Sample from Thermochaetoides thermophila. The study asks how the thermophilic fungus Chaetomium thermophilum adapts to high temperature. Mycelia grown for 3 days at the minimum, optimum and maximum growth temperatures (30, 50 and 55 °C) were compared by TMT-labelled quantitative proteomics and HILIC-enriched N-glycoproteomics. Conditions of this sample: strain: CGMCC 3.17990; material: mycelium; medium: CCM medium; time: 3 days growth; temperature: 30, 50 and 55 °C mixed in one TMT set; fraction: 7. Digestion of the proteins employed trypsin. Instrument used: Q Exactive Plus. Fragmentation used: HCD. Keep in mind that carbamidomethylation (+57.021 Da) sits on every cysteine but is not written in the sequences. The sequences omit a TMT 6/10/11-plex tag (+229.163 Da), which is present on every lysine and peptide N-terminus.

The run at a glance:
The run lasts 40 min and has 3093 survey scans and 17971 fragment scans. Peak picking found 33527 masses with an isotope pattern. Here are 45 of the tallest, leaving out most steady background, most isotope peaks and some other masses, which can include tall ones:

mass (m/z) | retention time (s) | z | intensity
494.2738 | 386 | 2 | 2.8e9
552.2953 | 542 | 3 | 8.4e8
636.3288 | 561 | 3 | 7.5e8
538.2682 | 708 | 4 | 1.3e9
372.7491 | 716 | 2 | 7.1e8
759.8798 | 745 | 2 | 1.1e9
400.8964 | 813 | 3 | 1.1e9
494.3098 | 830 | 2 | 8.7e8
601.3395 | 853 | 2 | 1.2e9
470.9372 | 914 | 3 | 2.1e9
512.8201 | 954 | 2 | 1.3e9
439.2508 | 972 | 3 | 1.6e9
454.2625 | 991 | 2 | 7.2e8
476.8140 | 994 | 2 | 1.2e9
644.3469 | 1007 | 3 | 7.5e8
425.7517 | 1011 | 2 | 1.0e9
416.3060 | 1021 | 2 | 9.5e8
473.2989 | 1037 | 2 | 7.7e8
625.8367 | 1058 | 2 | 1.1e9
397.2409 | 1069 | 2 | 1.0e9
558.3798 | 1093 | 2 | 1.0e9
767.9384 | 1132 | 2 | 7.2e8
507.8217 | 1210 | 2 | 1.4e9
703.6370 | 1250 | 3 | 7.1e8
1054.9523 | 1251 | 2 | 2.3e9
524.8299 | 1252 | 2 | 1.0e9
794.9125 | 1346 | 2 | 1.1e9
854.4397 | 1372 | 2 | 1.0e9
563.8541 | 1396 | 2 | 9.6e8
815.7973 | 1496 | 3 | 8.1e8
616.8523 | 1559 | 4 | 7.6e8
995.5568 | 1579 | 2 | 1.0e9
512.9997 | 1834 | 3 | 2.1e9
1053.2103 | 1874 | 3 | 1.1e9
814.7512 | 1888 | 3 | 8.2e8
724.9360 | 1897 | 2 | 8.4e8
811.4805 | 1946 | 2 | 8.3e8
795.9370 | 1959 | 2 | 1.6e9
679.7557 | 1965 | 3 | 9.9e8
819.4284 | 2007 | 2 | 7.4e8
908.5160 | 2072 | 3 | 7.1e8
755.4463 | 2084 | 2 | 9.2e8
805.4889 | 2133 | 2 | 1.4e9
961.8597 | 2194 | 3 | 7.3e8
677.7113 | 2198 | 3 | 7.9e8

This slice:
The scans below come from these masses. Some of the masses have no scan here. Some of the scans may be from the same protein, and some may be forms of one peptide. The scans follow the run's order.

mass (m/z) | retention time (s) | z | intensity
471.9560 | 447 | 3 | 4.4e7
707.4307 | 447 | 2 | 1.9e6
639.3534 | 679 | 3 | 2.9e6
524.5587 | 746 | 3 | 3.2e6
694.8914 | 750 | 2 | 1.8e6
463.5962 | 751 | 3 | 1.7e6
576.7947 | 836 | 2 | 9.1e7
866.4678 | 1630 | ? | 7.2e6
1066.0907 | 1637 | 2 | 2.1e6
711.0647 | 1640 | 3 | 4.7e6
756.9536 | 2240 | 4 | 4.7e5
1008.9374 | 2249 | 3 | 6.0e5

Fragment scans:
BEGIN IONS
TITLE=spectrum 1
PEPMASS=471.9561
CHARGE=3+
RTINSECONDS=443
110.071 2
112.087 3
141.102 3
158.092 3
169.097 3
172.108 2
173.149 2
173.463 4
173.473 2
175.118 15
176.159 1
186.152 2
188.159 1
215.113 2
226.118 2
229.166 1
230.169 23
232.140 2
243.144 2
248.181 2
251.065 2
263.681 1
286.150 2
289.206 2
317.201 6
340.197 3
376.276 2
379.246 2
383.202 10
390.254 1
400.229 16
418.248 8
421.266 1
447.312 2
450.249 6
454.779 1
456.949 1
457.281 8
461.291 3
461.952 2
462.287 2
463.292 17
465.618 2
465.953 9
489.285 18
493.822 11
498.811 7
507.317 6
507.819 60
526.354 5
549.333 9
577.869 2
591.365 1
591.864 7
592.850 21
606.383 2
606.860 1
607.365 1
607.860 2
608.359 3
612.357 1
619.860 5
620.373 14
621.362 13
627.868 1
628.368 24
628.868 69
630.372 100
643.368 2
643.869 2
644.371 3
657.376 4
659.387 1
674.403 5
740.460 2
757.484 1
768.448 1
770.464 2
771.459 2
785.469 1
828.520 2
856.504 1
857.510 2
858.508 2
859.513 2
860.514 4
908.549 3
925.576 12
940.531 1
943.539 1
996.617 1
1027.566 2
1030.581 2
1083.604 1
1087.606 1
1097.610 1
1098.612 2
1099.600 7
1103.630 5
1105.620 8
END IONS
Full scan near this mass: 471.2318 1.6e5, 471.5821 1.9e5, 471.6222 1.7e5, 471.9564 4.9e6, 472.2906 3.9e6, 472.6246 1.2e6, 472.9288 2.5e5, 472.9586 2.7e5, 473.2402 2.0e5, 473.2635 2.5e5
Fragment annotation: imm R-NH3 112.087; y(1)-NH3 158.092; y(1) 175.118; y(2)-NH3 215.113; internal PAG 226.118; whole tag 230.169; y(2) 232.140; y(3)-NH3 286.150; a(1) 289.206; b(1) 317.201; y(5)(2+) 379.246; y(4)-NH3 383.202; a(2) 390.254; y(4) 400.229; b(2) 418.248; y(7)-NH3(2+) 454.779; a(3) 461.291; y(7)(2+) 463.292; precursor-H2O(3+) 465.953; b(3) 489.285; y(8)(2+) 498.811; b(6)(2+) 507.819; internal PAK 526.354; y(9)(2+) 549.333; b(8)(2+) 591.864; b(9)(2+) 620.373; b(5) 657.376; y(5)-NH3 740.460; y(5) 757.484; y(6) 828.520; y(7)-NH3 908.549; y(7) 925.576; y(8) 996.617
Shortlist:
1) STAPAKPAGR [99%]

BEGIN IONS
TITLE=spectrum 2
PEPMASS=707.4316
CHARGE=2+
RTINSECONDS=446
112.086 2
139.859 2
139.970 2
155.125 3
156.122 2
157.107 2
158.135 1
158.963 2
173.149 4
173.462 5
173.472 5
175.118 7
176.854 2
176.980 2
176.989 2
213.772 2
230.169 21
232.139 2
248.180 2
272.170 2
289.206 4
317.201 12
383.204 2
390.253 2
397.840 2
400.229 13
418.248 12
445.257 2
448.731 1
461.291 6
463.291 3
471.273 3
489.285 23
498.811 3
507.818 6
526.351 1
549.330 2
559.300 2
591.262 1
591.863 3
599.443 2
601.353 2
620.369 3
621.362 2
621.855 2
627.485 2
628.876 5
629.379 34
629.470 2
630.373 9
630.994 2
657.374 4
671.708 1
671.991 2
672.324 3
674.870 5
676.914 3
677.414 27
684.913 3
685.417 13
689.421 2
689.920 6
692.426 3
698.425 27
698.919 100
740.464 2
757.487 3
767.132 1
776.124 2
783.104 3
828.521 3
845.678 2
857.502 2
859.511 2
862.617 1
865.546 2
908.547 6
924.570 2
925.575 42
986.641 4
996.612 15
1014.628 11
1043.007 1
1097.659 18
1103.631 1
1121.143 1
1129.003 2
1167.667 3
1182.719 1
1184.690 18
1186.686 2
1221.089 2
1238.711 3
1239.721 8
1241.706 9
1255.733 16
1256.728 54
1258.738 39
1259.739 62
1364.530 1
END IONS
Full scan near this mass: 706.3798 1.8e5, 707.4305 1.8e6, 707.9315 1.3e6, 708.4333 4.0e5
The same neutral mass as scan 1, in a different charge state and at about the same time. Recurring here: scan 1's y(4), y(5), y(6), y(7), y(7)(2+), y(8), y(8)(2+) and y(9)(2+).
Fragment annotation: imm R-NH3 112.086; y(1)-H2O 157.107; y(1) 175.118; whole tag 230.169; y(2) 232.139; a(1) 289.206; b(1) 317.201; y(4)-NH3 383.204; a(2) 390.253; y(4) 400.229; b(2) 418.248; a(3) 461.291; y(7)(2+) 463.291; b(3)-H2O 471.273; b(3) 489.285; y(8)(2+) 498.811; b(6)(2+) 507.818; internal PAK 526.351; y(9)(2+) 549.330; b(8)(2+) 591.863; b(9)(2+) 620.369; a(5) 629.379; b(5) 657.374; precursor-H2O(2+) 698.425; precursor-NH3(2+) 698.919; y(5)-NH3 740.464; y(5) 757.487; y(6) 828.521; y(7)-NH3 908.547; y(7) 925.575; a(6) 986.641; y(8) 996.612; b(6) 1014.628; y(9) 1097.659; b(8) 1182.719
Shortlist:
1) STAPAKPAGR [99%]

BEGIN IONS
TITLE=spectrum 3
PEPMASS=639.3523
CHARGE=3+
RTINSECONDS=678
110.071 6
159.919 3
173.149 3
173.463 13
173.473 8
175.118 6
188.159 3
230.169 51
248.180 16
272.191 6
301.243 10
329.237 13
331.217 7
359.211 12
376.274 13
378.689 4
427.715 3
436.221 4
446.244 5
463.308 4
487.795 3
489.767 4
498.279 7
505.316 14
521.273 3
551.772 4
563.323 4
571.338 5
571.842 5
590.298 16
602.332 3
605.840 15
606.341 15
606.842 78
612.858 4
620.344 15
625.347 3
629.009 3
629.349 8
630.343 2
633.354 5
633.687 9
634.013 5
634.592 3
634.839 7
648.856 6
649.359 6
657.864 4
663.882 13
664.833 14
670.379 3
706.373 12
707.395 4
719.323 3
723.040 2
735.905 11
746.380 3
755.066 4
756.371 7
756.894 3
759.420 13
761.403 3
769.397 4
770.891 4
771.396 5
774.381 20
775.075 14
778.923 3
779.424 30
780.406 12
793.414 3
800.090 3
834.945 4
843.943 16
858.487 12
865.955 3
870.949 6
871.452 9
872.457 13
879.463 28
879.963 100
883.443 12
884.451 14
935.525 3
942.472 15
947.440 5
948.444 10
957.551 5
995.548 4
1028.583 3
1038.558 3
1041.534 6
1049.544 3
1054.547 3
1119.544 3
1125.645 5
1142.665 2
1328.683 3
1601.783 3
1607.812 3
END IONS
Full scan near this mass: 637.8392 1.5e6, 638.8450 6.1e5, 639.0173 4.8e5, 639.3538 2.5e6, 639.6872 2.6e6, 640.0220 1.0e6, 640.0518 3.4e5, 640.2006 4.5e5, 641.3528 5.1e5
Fragment annotation: whole tag 230.169; a(1) 331.217; b(1) 359.211; y(1) 376.274; b(2) 446.244; y(6)(2+) 487.795; y(2) 505.316; y(8)-NH3(2+) 563.323; y(8)(2+) 571.842; b(4) 590.298; y(3)-H2O 602.332; y(9)-NH3(2+) 606.842; y(3) 620.344; precursor-H2O(3+) 633.354; precursor-H2O(3+) 13C 633.687; b(11)(2+) 648.856; b(11)(2+) 13C 649.359; y(10)(2+) 663.882; b(12)(2+) 706.373; y(11)(2+) 707.395; y(12)(2+) 735.905; b(6)-H2O 756.371; y(4)-NH3 759.420; b(13)(2+) 770.891; b(13)(2+) 13C 771.396; b(6) 774.381; y(13)(2+) 779.424; y(5)-NH3 858.487; b(8) 942.472; y(6)-NH3 957.551; y(7)-NH3 1028.583; b(9) 1041.534; y(8)-NH3 1125.645; y(8) 1142.665
Shortlist:
1) ESGSPSPAVVRDEK [99%]

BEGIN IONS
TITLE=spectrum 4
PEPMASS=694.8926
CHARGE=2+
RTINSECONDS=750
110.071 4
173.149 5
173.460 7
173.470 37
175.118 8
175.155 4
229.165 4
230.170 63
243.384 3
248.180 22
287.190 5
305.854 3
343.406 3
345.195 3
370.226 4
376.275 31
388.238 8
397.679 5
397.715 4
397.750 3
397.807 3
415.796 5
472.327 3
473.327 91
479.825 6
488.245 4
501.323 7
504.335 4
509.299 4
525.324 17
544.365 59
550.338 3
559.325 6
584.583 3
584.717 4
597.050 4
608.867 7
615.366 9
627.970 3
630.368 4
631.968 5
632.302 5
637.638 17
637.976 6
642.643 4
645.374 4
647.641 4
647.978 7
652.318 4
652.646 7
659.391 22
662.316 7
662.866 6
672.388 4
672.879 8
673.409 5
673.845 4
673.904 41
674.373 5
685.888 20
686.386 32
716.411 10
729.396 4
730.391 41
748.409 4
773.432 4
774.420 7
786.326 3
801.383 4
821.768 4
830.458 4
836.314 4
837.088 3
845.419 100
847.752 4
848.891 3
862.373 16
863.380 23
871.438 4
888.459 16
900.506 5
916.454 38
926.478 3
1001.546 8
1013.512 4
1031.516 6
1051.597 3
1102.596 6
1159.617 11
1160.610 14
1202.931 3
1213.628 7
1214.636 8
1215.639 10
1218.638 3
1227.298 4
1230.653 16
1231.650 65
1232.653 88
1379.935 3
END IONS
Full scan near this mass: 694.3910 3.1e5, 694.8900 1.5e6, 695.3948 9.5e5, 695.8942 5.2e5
Fragment annotation: whole tag 230.170; b(1) 287.190; b(2)-H2O 370.226; y(1) 376.275; b(2) 388.238; y(2) 473.327; b(3) 501.323; y(3) 544.365; b(4) 615.366; y(4) 659.391; precursor-H2O(2+) 685.888; precursor-H2O(2+) 13C 686.386; b(5) 730.391; y(5) 774.420; b(6) 845.419; y(6)-NH3 871.438; y(6) 888.459; b(7) 916.454; y(7) 1001.546; b(8) 1013.512; y(8) 1102.596
Shortlist:
1) GTLNDDAPK [99%]

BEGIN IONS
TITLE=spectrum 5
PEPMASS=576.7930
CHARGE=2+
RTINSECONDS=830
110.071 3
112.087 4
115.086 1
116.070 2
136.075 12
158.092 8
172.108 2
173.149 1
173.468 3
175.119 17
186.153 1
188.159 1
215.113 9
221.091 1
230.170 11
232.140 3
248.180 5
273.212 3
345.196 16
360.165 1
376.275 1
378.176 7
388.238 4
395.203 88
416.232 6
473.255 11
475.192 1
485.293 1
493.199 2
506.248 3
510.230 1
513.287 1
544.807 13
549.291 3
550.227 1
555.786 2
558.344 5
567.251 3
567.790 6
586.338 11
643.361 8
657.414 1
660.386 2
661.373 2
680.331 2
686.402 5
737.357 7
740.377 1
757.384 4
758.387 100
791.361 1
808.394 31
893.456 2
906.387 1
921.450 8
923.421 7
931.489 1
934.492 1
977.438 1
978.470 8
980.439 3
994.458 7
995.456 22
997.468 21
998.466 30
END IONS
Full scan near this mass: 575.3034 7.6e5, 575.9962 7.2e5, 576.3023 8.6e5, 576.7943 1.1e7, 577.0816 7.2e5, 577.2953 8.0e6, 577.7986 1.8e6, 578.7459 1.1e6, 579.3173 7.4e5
Fragment annotation: imm R-NH3 112.087; imm Y 136.075; y(1)-NH3 158.092; y(1) 175.119; y(2)-NH3 215.113; internal YG 221.091; whole tag 230.170; y(2) 232.140; b(1) 345.196; y(3)-NH3 378.176; a(2) 388.238; y(3) 395.203; b(2) 416.232; b(3) 473.255; y(4)-NH3 493.199; y(4) 510.230; y(5)-NH3 550.227; a(4) 558.344; y(5) 567.251; precursor-H2O(2+) 567.790; b(4) 586.338; b(5) 643.361; y(6) 680.331; y(7) 737.357; b(6)-H2O 740.377; b(6) 758.387; y(8)-NH3 791.361; y(8) 808.394; a(7) 893.456; b(7) 921.450; b(8) 978.470
Shortlist:
1) DAGLGDYGR [99%]

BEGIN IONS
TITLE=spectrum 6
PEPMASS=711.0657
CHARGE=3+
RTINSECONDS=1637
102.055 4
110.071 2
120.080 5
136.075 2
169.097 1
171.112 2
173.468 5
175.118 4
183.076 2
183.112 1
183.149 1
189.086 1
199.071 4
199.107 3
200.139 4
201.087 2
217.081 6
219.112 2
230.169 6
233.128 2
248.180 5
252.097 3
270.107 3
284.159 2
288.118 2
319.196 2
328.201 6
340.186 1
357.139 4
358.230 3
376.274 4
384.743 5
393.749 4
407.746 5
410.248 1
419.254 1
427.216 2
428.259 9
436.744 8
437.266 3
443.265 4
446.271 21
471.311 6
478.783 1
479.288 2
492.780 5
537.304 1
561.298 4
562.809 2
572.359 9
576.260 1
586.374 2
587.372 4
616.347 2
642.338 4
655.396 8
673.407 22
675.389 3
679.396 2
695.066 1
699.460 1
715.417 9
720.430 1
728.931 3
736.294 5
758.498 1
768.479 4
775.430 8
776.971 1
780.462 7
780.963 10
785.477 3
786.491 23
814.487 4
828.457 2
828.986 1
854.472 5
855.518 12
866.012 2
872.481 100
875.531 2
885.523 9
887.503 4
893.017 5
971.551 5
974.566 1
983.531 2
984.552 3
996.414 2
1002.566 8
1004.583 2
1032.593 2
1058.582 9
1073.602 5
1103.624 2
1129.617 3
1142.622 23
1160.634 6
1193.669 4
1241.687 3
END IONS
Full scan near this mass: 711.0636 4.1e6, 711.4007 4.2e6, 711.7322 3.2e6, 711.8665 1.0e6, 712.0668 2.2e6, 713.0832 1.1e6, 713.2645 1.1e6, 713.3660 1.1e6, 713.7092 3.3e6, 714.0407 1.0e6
Fragment annotation: imm E 102.055; internal GI 171.112; y(1) 175.118; internal EA-H2O 183.076; internal SE-CO 189.086; internal SE-H2O 199.071; internal PT 199.107; internal EA 201.087; internal SE 217.081; whole tag 230.169; internal SEA-H2O 270.107; internal SVP 284.159; internal SEA 288.118; b(1) 358.230; internal PTLD 427.216; y(4)-H2O 428.259; y(8)(2+) 436.744; y(4) 446.271; b(2) 471.311; y(5) 561.298; b(3) 572.359; b(4)-H2O 655.396; b(4) 673.407; a(5) 758.498; b(5)-H2O 768.479; y(7) 775.430; b(5) 786.491; y(8)-H2O 854.472; b(6)-H2O 855.518; y(8) 872.481; y(9) 971.551; a(7) 974.566; b(7)-H2O 984.552; b(7) 1002.566; y(10) 1058.582; b(8) 1073.602; y(11) 1129.617; b(9)-H2O 1142.622; b(9) 1160.634; b(10)-H2O 1241.687
Shortlist:
1) QITTLSEASVPTLDGITR [99%]

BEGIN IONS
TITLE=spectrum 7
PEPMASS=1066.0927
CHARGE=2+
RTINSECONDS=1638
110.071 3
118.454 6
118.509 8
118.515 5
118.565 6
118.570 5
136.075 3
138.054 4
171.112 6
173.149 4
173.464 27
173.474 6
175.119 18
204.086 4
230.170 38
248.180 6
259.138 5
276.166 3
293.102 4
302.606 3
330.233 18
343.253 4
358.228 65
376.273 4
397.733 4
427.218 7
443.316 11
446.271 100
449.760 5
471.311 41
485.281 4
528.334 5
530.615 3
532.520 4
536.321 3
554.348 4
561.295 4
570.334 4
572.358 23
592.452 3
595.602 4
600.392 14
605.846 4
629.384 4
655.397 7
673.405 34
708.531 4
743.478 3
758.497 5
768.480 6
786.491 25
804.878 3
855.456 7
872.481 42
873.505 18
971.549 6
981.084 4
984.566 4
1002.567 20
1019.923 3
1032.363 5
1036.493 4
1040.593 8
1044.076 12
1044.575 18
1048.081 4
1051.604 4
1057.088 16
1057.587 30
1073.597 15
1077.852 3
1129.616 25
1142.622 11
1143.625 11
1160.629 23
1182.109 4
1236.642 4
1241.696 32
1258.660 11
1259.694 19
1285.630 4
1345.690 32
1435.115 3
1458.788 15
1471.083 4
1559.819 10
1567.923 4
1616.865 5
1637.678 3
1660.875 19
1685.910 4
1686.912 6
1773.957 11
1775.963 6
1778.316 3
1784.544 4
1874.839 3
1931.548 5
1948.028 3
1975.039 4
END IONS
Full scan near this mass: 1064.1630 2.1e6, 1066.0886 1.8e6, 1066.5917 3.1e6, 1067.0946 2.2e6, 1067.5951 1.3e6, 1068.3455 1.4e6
The same neutral mass as scan 6, at another charge and at about the same time. Shared peaks include that scan's b(8), b(9), y(1), y(4), y(5), y(8), y(9) and y(11).
Fragment annotation: internal GI 171.112; y(1) 175.119; whole tag 230.170; y(2)-NH3 259.138; y(2) 276.166; a(1) 330.233; b(1) 358.228; internal PTLD 427.218; a(2) 443.316; y(4) 446.271; b(2) 471.311; b(3)-H2O 554.348; y(5) 561.295; b(3) 572.358; b(4)-H2O 655.397; b(4) 673.405; a(5) 758.497; b(5)-H2O 768.480; b(5) 786.491; y(8)-NH3 855.456; y(8) 872.481; y(9) 971.549; b(7) 1002.567; precursor-H2O(2+) 1057.088; precursor-H2O(2+) 13C 1057.587; b(8) 1073.597; y(11) 1129.616; b(9)-H2O 1142.622; b(9)-H2O 13C 1143.625; b(9) 1160.629; b(10)-H2O 1241.696; y(12) 1258.660; b(10) 1259.694; y(13) 1345.690; y(14) 1458.788; y(15) 1559.819; y(16) 1660.875; b(14) 1685.910; b(14) 13C 1686.912; y(17) 1773.957
Shortlist:
1) QITTLSEASVPTLDGITR [99%]

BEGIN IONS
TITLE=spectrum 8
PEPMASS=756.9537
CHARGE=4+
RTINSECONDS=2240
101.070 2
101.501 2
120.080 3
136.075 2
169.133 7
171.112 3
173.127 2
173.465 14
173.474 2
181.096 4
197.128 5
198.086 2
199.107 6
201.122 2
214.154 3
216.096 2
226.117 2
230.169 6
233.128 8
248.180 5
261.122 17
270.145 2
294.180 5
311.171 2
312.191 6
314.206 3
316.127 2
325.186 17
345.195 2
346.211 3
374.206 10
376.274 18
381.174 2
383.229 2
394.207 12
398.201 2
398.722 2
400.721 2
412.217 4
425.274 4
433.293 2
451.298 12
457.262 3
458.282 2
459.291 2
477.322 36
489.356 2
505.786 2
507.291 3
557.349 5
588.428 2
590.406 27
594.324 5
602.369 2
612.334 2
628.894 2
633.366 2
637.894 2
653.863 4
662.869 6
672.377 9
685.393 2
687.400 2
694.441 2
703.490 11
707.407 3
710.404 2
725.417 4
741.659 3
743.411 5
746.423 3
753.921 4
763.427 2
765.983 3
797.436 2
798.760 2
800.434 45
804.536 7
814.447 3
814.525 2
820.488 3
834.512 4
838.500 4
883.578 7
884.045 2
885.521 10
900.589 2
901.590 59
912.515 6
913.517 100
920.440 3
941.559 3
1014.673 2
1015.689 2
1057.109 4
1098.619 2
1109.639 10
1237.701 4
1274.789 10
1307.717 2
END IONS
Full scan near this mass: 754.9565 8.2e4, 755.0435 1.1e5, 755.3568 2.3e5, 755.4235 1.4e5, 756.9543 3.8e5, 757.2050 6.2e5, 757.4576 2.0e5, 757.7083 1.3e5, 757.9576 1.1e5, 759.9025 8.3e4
Fragment annotation: imm Q 101.070; imm Y 136.075; internal PV-CO 169.133; internal GL 171.112; internal SI-CO 173.127; internal PT-H2O 181.096; internal PV 197.128; internal QS-H2O 198.086; internal PT 199.107; internal SI 201.122; internal QS 216.096; whole tag 230.169; internal PY-CO 233.128; internal PY 261.122; internal IPT-H2O 294.180; internal IPT 312.191; internal ISL 314.206; internal PVQ 325.186; b(1) 345.195; internal LPY 374.206; y(1) 376.274; internal PVQS 412.217; internal IPTL 425.274; y(6)(2+) 451.298; b(2) 458.282; y(2) 477.322; b(3) 557.349; y(3) 590.406; internal PVQSIS 612.334; y(9)-H2O(2+) 628.894; y(9)(2+) 637.894; b(4) 672.377; internal PYIPTL 685.393; y(10)(2+) 694.441; y(4) 703.490; b(5) 743.411; b(6) 800.434; y(5) 804.536; y(6)-H2O 883.578; a(7) 885.521; y(6) 901.590; b(7) 913.517; y(7) 1014.673; b(9) 1109.639; b(10) 1237.701; y(9) 1274.789
Shortlist:
1) DLVDAGLPVQSISLLPYIPTLITK [99%]

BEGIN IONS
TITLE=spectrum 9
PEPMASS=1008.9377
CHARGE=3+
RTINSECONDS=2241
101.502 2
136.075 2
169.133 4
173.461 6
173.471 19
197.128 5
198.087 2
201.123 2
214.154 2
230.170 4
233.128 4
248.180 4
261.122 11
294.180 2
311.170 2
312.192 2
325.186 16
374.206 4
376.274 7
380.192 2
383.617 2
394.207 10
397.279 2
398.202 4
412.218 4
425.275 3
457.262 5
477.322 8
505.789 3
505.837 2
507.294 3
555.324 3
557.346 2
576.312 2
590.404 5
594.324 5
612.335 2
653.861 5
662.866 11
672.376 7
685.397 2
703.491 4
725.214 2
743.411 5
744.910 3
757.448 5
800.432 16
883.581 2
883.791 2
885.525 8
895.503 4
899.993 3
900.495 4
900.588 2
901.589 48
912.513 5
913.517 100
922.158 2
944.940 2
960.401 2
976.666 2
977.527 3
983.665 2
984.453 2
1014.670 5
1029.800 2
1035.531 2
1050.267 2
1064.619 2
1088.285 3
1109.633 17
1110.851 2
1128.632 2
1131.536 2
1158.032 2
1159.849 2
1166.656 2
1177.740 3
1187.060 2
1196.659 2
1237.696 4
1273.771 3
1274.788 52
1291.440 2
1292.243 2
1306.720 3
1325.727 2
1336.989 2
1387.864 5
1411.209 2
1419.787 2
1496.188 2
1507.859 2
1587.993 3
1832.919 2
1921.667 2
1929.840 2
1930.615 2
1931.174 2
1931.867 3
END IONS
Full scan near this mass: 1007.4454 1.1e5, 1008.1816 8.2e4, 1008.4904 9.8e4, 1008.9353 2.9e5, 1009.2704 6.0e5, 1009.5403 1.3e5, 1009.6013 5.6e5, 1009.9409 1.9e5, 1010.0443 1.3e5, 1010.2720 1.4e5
Same neutral mass as scan 8, in a different charge state and at about the same time. Shared peaks include that scan's b(10), y(1), y(2), y(3), y(4), y(6), y(7) and y(9).
Fragment annotation: imm Y 136.075; internal PV-CO 169.133; internal PV 197.128; internal SI 201.123; whole tag 230.170; internal PY-CO 233.128; internal PY 261.122; internal IPT-H2O 294.180; internal IPT 312.192; internal PVQ 325.186; internal LPY 374.206; y(1) 376.274; internal PVQS 412.218; internal IPTL 425.275; y(2) 477.322; b(3) 557.346; y(3) 590.404; internal PVQSIS 612.335; b(4) 672.376; y(4) 703.491; b(5) 743.411; b(6) 800.432; y(6)-H2O 883.581; a(7) 885.525; b(7)-H2O 895.503; y(6) 901.589; b(7) 913.517; y(7) 1014.670; b(9) 1109.633; y(8) 1177.740; b(10) 1237.696; y(9) 1274.788; b(11)-H2O 1306.720; y(10) 1387.864; b(12)-H2O 1419.787; y(12) 1587.993
Shortlist:
1) DLVDAGLPVQSISLLPYIPTLITK [99%]

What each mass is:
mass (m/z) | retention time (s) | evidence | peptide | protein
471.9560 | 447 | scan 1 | STAPAKPAGR | RNA polymerase II degradation factor 1 (G0S6P4)
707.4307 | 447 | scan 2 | STAPAKPAGR | RNA polymerase II degradation factor 1 (G0S6P4)
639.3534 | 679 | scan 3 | ESGSPSPAVVRDEK | Carbohydrate kinase PfkB domain-containing protein (G0SBN7)
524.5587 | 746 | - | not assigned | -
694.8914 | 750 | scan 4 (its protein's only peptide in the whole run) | GTLNDDAPK | Mannosyl-oligosaccharide glucosidase (G0SFD1) (rests on one peptide)
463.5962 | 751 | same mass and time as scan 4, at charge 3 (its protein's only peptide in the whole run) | GTLNDDAPK | Mannosyl-oligosaccharide glucosidase (G0SFD1) (rests on one peptide)
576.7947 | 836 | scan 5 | DAGLGDYGR | RNA polymerase II degradation factor 1 (G0S6P4)
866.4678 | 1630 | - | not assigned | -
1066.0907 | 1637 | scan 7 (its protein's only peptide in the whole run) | QITTLSEASVPTLDGITR | Uncharacterized protein (G0SCD5) (rests on one peptide)
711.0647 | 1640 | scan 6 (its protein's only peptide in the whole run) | QITTLSEASVPTLDGITR | Uncharacterized protein (G0SCD5) (rests on one peptide)
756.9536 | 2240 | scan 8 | DLVDAGLPVQSISLLPYIPTLITK | Carbohydrate kinase PfkB domain-containing protein (G0SBN7)
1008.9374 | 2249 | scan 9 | DLVDAGLPVQSISLLPYIPTLITK | Carbohydrate kinase PfkB domain-containing protein (G0SBN7)

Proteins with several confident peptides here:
- Scans 1, 2 and 5: 2 peptides of RNA polymerase II degradation factor 1 (CTHT_0035110, G0S6P4, Chaetomium thermophilum). These scans cover residues 409-418 and 781-789 of its 955 residues.
- Scans 3, 8 and 9: 2 peptides of Carbohydrate kinase PfkB domain-containing protein (CTHT_0054230, G0SBN7, Chaetomium thermophilum). These scans cover residues 227-240 and 674-697 of its 818 residues.